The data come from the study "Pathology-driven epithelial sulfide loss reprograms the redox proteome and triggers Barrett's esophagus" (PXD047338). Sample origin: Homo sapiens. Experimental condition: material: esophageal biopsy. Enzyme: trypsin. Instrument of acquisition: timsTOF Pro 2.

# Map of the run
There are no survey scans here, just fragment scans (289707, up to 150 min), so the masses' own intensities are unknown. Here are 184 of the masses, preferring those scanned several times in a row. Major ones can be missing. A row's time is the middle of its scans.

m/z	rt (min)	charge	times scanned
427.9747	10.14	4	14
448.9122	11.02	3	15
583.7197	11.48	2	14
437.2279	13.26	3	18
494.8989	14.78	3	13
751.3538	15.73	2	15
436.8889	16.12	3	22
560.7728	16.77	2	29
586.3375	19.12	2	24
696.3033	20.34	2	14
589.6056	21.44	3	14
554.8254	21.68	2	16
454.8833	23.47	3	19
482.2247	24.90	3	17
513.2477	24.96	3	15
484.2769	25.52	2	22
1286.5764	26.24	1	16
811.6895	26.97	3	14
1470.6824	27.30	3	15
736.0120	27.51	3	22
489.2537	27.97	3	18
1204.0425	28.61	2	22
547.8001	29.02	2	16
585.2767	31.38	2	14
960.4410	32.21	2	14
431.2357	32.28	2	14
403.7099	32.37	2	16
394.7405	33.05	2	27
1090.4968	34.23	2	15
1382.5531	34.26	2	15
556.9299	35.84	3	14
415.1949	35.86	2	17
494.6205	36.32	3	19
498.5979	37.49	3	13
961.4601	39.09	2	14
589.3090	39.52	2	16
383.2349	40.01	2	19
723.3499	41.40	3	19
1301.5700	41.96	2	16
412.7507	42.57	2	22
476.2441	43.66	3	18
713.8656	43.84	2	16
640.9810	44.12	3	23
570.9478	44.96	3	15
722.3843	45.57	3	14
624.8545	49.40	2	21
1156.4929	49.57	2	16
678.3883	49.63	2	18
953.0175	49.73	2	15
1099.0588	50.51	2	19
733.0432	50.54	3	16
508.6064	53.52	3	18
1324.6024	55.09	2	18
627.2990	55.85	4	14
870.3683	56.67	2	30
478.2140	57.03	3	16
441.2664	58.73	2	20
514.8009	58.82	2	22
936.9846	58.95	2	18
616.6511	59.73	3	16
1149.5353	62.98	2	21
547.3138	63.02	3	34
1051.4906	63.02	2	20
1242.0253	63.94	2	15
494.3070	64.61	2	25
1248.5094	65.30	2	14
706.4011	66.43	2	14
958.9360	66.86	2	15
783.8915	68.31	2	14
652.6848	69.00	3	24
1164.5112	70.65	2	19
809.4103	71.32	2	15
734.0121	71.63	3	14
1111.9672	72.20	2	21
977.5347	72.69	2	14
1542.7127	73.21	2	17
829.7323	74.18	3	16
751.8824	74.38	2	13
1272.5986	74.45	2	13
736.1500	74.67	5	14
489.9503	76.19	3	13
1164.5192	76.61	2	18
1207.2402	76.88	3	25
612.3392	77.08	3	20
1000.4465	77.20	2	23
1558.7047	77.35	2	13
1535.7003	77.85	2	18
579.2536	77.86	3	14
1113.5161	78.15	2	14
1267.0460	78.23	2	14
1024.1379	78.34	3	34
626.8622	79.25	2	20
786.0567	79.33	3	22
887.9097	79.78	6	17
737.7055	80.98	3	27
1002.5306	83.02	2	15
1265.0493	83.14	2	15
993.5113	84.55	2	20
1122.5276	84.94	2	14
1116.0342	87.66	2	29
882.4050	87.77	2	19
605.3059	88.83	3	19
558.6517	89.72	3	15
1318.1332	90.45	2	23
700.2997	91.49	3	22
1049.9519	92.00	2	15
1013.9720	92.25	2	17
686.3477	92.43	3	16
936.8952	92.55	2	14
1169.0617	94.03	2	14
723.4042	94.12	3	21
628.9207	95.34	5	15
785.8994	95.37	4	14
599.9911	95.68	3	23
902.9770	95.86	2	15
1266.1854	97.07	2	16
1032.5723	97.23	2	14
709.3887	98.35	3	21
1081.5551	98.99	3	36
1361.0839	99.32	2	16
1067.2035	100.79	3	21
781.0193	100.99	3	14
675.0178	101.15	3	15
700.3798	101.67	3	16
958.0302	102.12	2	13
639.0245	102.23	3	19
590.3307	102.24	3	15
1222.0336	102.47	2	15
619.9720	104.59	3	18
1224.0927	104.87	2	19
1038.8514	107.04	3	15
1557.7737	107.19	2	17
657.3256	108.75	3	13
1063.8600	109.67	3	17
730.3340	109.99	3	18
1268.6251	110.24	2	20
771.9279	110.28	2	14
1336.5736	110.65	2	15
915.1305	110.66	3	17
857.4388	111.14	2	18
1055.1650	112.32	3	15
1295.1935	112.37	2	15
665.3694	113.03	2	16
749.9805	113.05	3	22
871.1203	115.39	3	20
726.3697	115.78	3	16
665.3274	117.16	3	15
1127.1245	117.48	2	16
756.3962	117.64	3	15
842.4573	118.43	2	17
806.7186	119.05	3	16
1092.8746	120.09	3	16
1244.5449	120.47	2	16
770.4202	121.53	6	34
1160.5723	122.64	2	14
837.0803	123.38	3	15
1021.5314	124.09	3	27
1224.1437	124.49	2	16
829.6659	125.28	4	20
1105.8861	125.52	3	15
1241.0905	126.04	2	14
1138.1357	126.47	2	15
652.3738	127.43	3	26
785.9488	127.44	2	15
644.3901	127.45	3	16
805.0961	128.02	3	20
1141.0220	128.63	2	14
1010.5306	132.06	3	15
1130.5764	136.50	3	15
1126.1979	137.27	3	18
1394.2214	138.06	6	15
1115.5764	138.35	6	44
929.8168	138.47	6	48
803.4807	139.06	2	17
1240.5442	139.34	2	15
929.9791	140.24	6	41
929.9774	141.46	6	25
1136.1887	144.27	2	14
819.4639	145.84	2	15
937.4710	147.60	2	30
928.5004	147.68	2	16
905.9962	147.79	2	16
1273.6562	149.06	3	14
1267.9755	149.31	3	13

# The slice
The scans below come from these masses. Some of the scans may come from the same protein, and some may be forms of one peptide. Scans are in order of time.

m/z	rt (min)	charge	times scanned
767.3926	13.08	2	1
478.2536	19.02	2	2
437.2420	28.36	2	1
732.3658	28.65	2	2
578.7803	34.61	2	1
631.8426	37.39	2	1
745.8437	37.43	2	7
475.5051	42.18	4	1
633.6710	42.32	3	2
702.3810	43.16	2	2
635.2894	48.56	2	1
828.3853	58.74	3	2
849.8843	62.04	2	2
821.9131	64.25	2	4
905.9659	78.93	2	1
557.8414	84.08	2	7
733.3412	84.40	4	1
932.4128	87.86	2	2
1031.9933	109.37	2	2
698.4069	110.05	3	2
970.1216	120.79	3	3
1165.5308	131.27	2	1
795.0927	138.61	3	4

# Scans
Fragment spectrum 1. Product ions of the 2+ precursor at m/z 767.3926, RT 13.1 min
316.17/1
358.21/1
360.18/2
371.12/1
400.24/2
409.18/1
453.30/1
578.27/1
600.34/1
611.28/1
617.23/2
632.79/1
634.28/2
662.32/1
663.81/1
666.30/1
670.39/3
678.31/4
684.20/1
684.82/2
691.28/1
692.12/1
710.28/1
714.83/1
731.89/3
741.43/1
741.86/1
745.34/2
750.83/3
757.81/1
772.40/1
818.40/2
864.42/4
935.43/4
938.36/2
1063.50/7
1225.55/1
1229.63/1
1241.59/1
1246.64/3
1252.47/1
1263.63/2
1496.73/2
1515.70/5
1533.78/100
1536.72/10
Assignment: AKASIQAASAESSGQK
Confidence: probable
Assigned peaks: b4 358.21; b7 670.39; y15^2 731.89; b8 741.43; y9 864.42; y10 935.43; y11 1063.50; y13 1263.63

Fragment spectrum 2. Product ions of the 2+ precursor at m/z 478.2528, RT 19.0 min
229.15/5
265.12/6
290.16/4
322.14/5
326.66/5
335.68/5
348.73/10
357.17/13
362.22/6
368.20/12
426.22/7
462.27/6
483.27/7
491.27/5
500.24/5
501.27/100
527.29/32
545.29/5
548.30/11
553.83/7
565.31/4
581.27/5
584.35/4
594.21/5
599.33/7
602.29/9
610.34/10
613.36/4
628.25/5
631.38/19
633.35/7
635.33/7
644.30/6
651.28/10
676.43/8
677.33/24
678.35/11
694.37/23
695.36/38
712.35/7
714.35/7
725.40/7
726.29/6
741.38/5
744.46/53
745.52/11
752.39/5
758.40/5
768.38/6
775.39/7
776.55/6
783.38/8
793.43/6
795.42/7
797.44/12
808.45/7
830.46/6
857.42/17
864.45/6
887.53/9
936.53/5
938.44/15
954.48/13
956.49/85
Assignment: no confident match

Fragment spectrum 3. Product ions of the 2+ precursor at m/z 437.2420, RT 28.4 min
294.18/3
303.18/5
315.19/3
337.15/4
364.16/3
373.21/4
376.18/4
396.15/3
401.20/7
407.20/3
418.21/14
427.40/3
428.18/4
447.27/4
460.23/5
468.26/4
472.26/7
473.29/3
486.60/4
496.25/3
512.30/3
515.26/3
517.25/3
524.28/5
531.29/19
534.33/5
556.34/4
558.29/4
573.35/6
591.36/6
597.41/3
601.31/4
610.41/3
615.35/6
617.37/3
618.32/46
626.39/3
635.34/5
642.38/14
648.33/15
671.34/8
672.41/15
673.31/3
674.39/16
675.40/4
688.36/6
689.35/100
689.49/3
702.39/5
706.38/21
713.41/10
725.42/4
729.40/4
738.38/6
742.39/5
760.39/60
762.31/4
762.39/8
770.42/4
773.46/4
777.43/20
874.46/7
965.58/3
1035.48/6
Assignment: LAASLDGAR
Confidence: secure
Assigned peaks: y3 303.18; y4 418.21; y5 531.29; y6 618.32; y7-18 671.34; y7 689.35; y8-18 742.39; y8 760.39

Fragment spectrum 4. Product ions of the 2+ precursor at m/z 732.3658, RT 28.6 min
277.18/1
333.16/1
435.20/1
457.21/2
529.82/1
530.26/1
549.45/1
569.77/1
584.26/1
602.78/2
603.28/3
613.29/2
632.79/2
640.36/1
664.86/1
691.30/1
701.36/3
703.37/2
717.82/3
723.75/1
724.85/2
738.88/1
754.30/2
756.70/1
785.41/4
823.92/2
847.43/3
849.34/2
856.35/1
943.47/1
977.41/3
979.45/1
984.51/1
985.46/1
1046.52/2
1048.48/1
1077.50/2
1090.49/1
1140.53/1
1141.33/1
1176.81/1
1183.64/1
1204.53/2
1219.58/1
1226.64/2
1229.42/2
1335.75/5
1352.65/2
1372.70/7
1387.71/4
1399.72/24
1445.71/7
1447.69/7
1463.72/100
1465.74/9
Assignment: M[Oxidation]M[Oxidation]RPVSDQVQIK
Confidence: probable
Assigned peaks: b10^2 602.78; b7 849.34; b8 977.41; b10 1204.53

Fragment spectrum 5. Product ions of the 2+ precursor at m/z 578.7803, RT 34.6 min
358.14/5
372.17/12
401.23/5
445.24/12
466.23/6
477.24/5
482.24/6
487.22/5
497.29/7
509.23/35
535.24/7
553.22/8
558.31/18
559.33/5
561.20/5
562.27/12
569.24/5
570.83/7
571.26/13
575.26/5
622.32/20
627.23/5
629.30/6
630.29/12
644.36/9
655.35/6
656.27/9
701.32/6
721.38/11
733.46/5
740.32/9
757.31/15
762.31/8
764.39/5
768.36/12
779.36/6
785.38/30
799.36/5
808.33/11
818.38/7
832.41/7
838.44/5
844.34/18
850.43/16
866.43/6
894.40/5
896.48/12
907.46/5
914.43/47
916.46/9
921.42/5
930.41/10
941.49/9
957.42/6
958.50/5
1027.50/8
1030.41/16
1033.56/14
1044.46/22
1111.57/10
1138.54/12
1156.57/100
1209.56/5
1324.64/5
Assignment: LEEYLGSM[Oxidation]AK
Confidence: probable
Assigned peaks: b3 372.17; y5-64 445.24; y5 509.23; b4 535.24; y6 622.32; y7-64 721.38; y7-17 768.36; y7 785.38; y8-64 850.43; y8 914.43

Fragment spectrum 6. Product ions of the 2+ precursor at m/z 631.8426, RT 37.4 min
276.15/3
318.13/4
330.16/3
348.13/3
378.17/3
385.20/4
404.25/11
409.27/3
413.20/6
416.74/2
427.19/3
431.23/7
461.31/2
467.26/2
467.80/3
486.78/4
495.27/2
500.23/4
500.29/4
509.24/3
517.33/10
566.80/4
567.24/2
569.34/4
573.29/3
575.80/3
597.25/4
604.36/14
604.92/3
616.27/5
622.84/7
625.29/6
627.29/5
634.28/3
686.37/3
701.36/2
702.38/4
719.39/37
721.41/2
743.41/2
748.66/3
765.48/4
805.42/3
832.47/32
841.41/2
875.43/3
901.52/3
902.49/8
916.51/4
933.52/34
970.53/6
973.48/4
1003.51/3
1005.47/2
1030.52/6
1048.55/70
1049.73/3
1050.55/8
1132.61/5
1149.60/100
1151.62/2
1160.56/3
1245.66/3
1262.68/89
Assignment: ITDTLDSIKEK
Confidence: secure
Assigned peaks: y2 276.15; internal-TDT 318.13; b3 330.16; y3 404.25; b4-18 413.20; y7^2 416.74; y8^2 467.26; y4 517.33; y10-17^2 566.80; y5 604.36; precursor-18^2 622.84; y6 719.39; y7 832.47; b8-18 841.41; y8 933.52; y9-18 1030.52; y9 1048.55; y10 1149.60; precursor 1262.68

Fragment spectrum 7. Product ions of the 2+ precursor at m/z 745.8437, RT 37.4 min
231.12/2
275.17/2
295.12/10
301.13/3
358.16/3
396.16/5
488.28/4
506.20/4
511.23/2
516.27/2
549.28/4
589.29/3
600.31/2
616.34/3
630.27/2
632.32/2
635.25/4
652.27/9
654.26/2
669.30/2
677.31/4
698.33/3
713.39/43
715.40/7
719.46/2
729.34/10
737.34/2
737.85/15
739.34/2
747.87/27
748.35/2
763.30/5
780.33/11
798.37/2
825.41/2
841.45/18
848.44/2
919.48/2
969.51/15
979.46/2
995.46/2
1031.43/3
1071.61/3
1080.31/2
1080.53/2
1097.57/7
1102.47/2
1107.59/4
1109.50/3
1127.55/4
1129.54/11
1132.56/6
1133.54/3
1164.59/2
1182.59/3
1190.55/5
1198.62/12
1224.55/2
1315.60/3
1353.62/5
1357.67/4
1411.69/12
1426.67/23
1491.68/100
Assignment: HYGPGWVSM[Oxidation]ANAGK
Confidence: probable
Assigned peaks: y3 275.17; b2 301.13; b3 358.16; y13^2 677.31; precursor-17^2 737.34; y9 979.46; b9 1031.43; b10 1102.47; y11 1133.54; y12 1190.55; y13 1353.62

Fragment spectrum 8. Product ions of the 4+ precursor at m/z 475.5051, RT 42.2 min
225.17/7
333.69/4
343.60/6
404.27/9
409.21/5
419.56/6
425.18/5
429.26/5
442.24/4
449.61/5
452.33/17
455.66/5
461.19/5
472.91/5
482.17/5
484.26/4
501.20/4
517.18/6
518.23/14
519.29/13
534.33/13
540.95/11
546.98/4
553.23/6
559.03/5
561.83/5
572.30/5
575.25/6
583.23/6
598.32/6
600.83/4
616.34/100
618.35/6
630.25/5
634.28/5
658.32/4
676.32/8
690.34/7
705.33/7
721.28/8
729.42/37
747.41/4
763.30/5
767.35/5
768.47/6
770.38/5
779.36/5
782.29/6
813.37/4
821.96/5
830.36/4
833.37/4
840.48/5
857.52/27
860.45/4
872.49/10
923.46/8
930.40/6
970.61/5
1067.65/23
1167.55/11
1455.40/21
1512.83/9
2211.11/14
Assignment: IM[Oxidation]QEEGQPLKLPDTKR
Confidence: secure
Assigned peaks: y3 404.27; y7^2 429.26; b4-17 501.20; b4 518.23; y4 519.29; y9^2 534.33; y5-18 598.32; y5 616.34; y11-17^2 618.35; b5-17 630.25; y6 729.42; y13-17^2 747.41; y7-17 840.48; y7 857.52; y8 970.61; y9 1067.65

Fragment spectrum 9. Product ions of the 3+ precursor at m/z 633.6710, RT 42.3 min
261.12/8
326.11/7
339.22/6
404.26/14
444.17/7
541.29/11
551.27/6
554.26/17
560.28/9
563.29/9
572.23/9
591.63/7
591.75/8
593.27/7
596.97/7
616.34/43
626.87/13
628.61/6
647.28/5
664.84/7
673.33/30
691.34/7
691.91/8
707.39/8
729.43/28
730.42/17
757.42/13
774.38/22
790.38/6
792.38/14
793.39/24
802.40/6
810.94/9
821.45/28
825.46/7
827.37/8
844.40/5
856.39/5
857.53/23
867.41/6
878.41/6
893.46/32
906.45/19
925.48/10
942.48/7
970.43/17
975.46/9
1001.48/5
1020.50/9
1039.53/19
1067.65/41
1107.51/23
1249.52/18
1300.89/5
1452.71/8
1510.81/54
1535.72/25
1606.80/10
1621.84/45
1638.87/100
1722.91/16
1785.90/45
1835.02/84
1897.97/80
Same neutral mass as scan 8, at another charge and at about the same time. Recurring here: scan 8's y3, y5, y6 and y9.
Assignment: IM[Oxidation]QEEGQPLKLPDTKR
Confidence: secure
Assigned peaks: b2 261.12; y3 404.26; internal-QEEG 444.17; y5 616.34; y11^2 626.87; y6 729.43; b14-17^2 790.38; y14-18^2 810.94; y15^2 893.46; y9 1067.65; y13 1510.81; y14-17 1621.84; y14 1638.87; y15 1785.90

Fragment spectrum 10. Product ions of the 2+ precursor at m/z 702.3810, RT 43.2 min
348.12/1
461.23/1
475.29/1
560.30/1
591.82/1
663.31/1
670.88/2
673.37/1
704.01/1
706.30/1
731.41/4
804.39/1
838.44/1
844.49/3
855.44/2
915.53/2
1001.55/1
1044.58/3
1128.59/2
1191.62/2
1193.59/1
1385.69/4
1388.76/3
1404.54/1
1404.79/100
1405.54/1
Assignment: IVM[Oxidation]EAIQQASVAK
Confidence: probable
Assigned peaks: y5 475.29; b6 673.37; y7 731.41; y8 844.49; y9 915.53; y10 1044.58; y11 1191.62

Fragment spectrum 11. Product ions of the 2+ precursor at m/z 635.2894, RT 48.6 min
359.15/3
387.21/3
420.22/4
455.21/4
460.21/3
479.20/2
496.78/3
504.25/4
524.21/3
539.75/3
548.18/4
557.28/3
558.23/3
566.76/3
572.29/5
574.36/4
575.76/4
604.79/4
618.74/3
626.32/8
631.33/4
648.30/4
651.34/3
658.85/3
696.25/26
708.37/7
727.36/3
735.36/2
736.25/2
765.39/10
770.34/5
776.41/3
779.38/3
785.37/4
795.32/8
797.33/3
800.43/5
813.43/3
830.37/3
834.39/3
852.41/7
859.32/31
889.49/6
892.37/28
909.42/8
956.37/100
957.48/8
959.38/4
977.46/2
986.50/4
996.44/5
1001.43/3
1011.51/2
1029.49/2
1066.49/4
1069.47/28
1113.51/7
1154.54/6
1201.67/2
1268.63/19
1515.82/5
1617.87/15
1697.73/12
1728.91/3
Assignment: SILPYGDSM[Oxidation]DR
Confidence: secure
Assigned peaks: y4-64 460.21; y4 524.21; b6 631.33; y6 696.25; y7-64 795.32; y7 859.32; y8-64 892.37; y8 956.37; y9 1069.47

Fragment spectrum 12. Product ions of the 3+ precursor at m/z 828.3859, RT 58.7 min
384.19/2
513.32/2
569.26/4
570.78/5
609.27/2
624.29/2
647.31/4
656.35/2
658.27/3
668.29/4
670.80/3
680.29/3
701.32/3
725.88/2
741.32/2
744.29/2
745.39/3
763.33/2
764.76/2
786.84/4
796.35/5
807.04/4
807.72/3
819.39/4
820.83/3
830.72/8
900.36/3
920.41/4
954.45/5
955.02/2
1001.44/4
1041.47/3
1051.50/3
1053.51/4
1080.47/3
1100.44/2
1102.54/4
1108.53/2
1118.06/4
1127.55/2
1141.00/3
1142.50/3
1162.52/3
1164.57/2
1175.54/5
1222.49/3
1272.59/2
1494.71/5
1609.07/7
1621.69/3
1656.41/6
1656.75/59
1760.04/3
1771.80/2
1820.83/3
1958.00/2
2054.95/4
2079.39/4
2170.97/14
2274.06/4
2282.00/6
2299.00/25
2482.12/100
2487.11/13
Assignment: ALEDFADNIKNDPDKEYNM[Oxidation]PK
Confidence: probable
Assigned peaks: y9^2 569.26; b6 647.31; y5 668.29; y16^2 954.45; y19-18^2 1141.00; y12 1494.71; y17 2054.95; y19-17 2282.00; y19 2299.00

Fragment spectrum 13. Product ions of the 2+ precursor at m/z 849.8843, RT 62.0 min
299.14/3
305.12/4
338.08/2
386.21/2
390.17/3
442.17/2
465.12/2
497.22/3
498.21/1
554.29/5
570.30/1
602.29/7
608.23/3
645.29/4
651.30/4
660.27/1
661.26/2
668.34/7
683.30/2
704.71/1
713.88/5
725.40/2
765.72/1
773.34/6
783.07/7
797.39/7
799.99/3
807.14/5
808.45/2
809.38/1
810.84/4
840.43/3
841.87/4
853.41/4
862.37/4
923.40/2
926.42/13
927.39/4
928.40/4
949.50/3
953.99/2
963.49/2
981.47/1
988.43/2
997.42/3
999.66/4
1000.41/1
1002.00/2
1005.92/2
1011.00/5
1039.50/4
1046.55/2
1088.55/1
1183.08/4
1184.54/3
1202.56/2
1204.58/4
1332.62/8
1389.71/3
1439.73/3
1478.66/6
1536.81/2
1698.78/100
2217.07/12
Assignment: GYFEYIEEN[Deamidated]KYSR
Confidence: uncertain
Alternatives: GYFEYIEENKYSR[Deamidated], outside chance
Localization is not certain.
Assigned peaks (top candidate): y5-17 651.30; b5 660.27; y5 668.34; b6 773.34; y6 797.39; y7 926.42; y8 1039.50; y9-18 1184.54; y9 1202.56; y11 1478.66

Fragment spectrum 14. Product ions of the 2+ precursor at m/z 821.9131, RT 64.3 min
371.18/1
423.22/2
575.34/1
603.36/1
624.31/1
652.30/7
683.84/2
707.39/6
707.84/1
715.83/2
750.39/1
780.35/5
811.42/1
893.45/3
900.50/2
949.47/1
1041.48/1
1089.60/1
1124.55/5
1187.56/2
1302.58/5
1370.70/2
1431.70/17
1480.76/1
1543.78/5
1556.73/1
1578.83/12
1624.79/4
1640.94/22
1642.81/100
Assignment: VIKDFM[Oxidation]IQGGDFTR
Confidence: probable
Assigned peaks: b5 603.36; y6 652.30; y12-64^2 683.84; y12^2 715.83; b6 750.39; y7 780.35; y8 893.45; y10 1187.56; y11 1302.58; y13 1543.78

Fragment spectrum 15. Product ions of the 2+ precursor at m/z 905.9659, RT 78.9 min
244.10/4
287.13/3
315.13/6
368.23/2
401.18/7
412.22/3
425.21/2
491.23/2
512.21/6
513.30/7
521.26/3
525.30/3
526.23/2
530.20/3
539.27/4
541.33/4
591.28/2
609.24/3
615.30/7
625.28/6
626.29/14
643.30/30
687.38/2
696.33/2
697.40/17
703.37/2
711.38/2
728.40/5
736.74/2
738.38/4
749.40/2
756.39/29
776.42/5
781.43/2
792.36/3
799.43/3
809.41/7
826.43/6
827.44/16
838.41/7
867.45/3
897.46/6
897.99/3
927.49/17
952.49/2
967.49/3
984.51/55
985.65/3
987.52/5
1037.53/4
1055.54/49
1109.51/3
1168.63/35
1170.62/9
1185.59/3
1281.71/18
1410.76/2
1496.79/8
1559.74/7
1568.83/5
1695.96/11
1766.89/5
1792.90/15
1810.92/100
Assignment: DQASQLLAGTEATLGHAK
Confidence: secure
Assigned peaks: a3 287.13; b3 315.13; y4 412.22; b5-18 512.21; a6 615.30; b6-18 625.28; b6 643.30; y7 697.40; b7-18 738.38; b7 756.39; a8 799.43; b8-18 809.41; y8 826.43; b8 827.44; precursor-17^2 897.46; y9 927.49; b10-18 967.49; y10 984.51; y11-18 1037.53; y11 1055.54; y12 1168.63; b12 1185.59; y13 1281.71; y15 1496.79; precursor 1810.92

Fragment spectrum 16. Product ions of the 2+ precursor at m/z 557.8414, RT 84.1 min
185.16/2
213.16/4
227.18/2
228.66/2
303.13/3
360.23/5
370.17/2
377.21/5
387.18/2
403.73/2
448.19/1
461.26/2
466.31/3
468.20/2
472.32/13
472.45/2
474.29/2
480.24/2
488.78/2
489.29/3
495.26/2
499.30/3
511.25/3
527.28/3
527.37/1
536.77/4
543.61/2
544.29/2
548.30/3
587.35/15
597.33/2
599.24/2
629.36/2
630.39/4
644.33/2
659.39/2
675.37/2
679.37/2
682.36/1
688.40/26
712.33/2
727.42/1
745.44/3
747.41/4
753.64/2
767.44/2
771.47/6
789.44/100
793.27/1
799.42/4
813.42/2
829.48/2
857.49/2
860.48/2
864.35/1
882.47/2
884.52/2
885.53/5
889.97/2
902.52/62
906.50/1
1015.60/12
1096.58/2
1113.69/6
Assignment: VLITTDLLAR
Confidence: secure
Assigned peaks: b2 213.16; internal-LI 227.18; y4 472.32; y9-18^2 499.30; y5 587.35; y6 688.40; y7 789.44; y8-18 884.52; y8 902.52; y9 1015.60

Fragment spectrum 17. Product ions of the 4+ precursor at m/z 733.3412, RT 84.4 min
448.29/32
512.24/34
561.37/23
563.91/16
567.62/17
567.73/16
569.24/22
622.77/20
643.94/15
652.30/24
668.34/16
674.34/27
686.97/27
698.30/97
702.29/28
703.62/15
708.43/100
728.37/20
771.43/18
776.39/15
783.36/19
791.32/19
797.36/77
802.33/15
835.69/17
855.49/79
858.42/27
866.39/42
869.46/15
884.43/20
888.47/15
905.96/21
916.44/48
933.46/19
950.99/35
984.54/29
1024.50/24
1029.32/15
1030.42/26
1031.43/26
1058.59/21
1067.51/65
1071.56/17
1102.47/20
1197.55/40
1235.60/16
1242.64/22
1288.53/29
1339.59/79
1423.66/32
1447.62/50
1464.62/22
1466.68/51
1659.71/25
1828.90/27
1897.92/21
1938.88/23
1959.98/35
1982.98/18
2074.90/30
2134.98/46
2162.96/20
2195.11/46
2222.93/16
Assignment: HYGPGWVSM[Oxidation]ANAGKDTNGSQ[Deamidated]FFITTVK
Confidence: uncertain
Alternatives: HYGPGWVSM[Oxidation]ANAGKDTN[Deamidated]GSQFFITTVK, outside chance; HYGPGWVSM[Oxidation]AN[Deamidated]AGKDTNGSQFFITTVK, outside chance
Localization is not certain.
Assigned peaks (top candidate): y5 561.37; b6 698.30; y6 708.43; b7 797.36; y7 855.49; y24^3 858.42; b8-18 866.39; y17-18^2 905.96; y8 984.54; b9 1031.43; y20^2 1067.51; y9 1071.56; b10 1102.47; y11 1242.64; y17 1828.90; y19-64 1982.98; b21 2222.93

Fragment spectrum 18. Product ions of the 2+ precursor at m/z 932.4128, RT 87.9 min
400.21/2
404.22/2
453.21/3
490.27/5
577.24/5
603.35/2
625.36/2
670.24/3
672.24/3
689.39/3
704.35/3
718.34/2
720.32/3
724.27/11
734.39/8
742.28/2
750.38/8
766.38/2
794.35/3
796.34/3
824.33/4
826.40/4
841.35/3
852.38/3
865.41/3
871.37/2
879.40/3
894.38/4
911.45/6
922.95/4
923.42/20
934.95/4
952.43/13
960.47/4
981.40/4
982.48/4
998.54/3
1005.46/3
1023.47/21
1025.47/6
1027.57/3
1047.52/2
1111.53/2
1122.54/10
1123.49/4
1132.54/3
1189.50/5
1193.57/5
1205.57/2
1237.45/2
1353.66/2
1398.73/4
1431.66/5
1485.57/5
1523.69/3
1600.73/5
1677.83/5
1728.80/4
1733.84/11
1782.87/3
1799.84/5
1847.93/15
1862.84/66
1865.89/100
Assignment: EFGFNM[Oxidation]VASDM[Oxidation]ISLDR
Confidence: secure
Assigned peaks: y4 490.27; b5-18 577.24; y5 603.35; b6-18 724.27; b6 742.28; y6 750.38; y14^2 794.35; b7-17 824.33; b7 841.35; y7 865.41; b8-18 894.38; precursor-18^2 923.42; y8 952.43; b9-18 981.40; y9-18 1005.46; y9 1023.47; y10 1122.54; y11-64 1205.57

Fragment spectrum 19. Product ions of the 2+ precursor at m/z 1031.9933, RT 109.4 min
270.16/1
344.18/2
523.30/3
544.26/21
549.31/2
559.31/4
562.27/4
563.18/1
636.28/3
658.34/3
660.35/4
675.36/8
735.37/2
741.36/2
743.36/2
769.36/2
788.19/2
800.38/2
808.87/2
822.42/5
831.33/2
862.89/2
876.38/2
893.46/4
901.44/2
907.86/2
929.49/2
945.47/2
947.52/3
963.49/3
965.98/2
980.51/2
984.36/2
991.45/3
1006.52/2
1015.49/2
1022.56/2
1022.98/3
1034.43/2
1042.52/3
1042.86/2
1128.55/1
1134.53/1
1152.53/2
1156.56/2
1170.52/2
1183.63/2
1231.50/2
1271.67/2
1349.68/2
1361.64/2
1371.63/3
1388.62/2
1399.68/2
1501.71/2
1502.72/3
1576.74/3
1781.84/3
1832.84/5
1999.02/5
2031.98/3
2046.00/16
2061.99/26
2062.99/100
Assignment: LSASSLTM[Oxidation]ESFAFLW[Oxidation]AGGR
Confidence: outside chance
Assigned peaks: b6 559.31; y5 562.27; y6-17 658.34; b7 660.35; y6 675.36; y14-18^2 800.38; y7 822.42; y8 893.46; precursor-18^2 1022.98; b11-18 1152.53; b11 1170.52; b13 1388.62; b14 1501.71; b14 M+1 1502.72

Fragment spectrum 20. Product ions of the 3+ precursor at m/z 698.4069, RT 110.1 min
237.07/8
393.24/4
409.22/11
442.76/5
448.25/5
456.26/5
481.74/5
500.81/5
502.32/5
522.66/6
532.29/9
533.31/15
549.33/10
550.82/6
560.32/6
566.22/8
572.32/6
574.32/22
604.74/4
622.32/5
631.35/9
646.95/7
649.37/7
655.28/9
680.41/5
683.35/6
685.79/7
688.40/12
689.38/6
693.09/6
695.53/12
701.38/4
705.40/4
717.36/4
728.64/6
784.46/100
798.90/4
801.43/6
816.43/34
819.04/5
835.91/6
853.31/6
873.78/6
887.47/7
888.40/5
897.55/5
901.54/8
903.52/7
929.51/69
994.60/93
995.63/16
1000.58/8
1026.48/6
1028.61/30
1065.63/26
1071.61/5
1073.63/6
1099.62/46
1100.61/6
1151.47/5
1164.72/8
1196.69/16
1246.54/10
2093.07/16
Assignment: VREFVGQLVAPLPLGTGALR
Confidence: secure
Assigned peaks: b8-18^2 456.26; b4 532.29; y6 574.32; b5 631.35; y8 784.46; b7 816.43; y9 897.55; b18^2 903.52; b8 929.51; y10 994.60; y11 1065.63; b10 1099.62; y12 1164.72; b11 1196.69

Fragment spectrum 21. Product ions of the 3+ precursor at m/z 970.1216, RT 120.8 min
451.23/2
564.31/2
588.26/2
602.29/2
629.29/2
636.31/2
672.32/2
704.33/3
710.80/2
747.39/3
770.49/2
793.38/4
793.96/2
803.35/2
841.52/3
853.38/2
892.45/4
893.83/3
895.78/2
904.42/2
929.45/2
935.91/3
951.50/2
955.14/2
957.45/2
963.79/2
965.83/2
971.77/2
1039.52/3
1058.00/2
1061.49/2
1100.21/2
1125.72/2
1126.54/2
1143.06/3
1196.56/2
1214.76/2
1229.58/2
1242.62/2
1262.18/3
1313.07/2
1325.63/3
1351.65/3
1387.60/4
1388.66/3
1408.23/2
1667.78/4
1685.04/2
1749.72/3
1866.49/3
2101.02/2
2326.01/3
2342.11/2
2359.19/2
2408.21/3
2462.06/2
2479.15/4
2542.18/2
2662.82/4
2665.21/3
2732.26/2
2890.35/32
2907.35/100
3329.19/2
Assignment: [Gln->pyro-Glu]-QVHPDTGISSKAM[Oxidation]GIM[Oxidation]NSFVNDIFER
Confidence: probable
Assigned peaks: y3 451.23; y4 564.31; y6 793.38; y7 892.45; y8 1039.52; y9 1126.54; b23^2 1229.58; b13 1351.65

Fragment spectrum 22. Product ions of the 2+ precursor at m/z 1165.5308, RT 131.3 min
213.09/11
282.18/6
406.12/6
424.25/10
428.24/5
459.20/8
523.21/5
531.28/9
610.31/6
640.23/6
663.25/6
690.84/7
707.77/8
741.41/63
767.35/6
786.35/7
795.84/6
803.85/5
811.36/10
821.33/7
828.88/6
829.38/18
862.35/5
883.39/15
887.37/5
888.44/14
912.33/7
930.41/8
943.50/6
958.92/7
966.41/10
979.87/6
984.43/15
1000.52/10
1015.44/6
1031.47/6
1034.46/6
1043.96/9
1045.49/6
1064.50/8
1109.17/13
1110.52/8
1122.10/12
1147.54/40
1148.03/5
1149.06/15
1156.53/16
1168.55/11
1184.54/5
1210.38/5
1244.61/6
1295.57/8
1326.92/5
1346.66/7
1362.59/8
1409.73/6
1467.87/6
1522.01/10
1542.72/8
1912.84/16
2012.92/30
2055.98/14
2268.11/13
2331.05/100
Assignment: DIETFYNTSIEEM[Oxidation]PLNVADL
Confidence: probable
Assigned peaks: b4 459.20; y5 531.28; y7 741.41; b7 883.39; y8 888.44; b8-18 966.41; b8 984.43; precursor-18^2 1156.53; b10 1184.54; b11-18 1295.57; y12 1346.66; b17 2012.92

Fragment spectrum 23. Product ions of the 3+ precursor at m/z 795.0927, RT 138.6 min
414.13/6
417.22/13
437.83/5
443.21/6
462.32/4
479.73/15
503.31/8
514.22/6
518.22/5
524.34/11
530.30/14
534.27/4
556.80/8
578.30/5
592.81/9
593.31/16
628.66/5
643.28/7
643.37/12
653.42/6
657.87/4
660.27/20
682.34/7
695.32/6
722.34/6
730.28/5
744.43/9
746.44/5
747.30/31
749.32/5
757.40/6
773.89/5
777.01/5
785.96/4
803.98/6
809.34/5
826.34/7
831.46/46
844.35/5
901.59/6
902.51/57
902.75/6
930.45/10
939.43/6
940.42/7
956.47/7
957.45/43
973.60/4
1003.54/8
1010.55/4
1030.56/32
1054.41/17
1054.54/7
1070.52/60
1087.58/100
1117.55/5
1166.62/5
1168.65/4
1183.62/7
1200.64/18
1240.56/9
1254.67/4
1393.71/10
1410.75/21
Assignment: NAQM[Oxidation]AQSPILLLGGAASTLLQNR
Confidence: secure
Assigned peaks: y3 417.22; y4 530.30; b6 660.27; b7-17 730.28; y6 744.43; b7 747.30; b8-18 826.34; y7 831.46; b8 844.35; y8 902.51; b9-18 939.43; b9-17 940.42; b9 957.45; y10 1030.56; b10 1070.52; y11 1087.58; b11 1183.62; b14-17 1393.71; b14 1410.75

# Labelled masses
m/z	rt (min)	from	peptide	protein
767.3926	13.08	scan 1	AKASIQAASAESSGQK	DNTTIP2
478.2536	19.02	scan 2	unknown	-
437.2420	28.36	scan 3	LAASLDGAR	LAMA5
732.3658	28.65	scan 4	M[Oxidation]M[Oxidation]RPVSDQVQIK	CCDC47
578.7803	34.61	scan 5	LEEYLGSM[Oxidation]AK	EXOC7
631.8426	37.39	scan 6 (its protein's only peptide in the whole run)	ITDTLDSIKEK	CA13 (rests on one peptide)
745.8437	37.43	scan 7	HYGPGWVSM[Oxidation]ANAGK	PPIB
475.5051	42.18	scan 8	IM[Oxidation]QEEGQPLKLPDTKR	CCDC47
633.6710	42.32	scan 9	IM[Oxidation]QEEGQPLKLPDTKR	CCDC47
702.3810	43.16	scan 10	IVM[Oxidation]EAIQQASVAK	PNPT1
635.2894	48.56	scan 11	SILPYGDSM[Oxidation]DR	COL17A1
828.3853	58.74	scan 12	ALEDFADNIKNDPDKEYNM[Oxidation]PK	EXOC7
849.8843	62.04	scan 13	GYFEYIEEN[Deamidated]KYSR (site uncertain)	HNRNPU
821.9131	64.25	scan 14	VIKDFM[Oxidation]IQGGDFTR	PPIB
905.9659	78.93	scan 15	DQASQLLAGTEATLGHAK	LAMA5
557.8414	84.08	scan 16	VLITTDLLAR	EIF4A1 (or a close relative)
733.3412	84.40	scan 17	HYGPGWVSM[Oxidation]ANAGKDTNGSQ[Deamidated]FFITTVK (site uncertain)	PPIB
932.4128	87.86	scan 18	EFGFNM[Oxidation]VASDM[Oxidation]ISLDR	GALNT7
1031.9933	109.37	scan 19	LSASSLTM[Oxidation]ESFAFLW[Oxidation]AGGR (only a guess)	HNRNPU, if the peptide is right
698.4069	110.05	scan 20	VREFVGQLVAPLPLGTGALR	VWA1
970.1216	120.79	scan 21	[Gln->pyro-Glu]-QVHPDTGISSKAM[Oxidation]GIM[Oxidation]NSFVNDIFER	H2BC9 (or a close relative)
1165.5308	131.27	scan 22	DIETFYNTSIEEM[Oxidation]PLNVADL	EIF4A1
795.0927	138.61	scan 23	NAQM[Oxidation]AQSPILLLGGAASTLLQNR	ILVBL

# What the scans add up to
- Scans 3 and 15: 2 peptides of Laminin subunit alpha-5 (LAMA5, O15230). These scans cover residues 2259-2276 and 2457-2465 of its 3695 residues.
- Scans 4, 8 and 9: 2 peptides of PAT complex subunit CCDC47 (CCDC47, Q96A33). These scans cover residues 237-248 and 342-357 of its 483 residues.
- Scans 5 and 12: 2 peptides of Exocyst complex component 7 (EXOC7, Q9UPT5). These scans cover residues 109-118 and 475-495 of its 735 residues.
- Scans 7, 14 and 17: 3 peptides of Peptidyl-prolyl cis-trans isomerase B (PPIB, P23284). These scans cover residues 96-109 and 132-158 of its 216 residues.
- Scans 16 and 22: 2 peptides of Eukaryotic initiation factor 4A-I (EIF4A1, P60842). These scans cover residues 325-334 and 386-405 of its 406 residues. 1 of the peptides could also come from a close relative.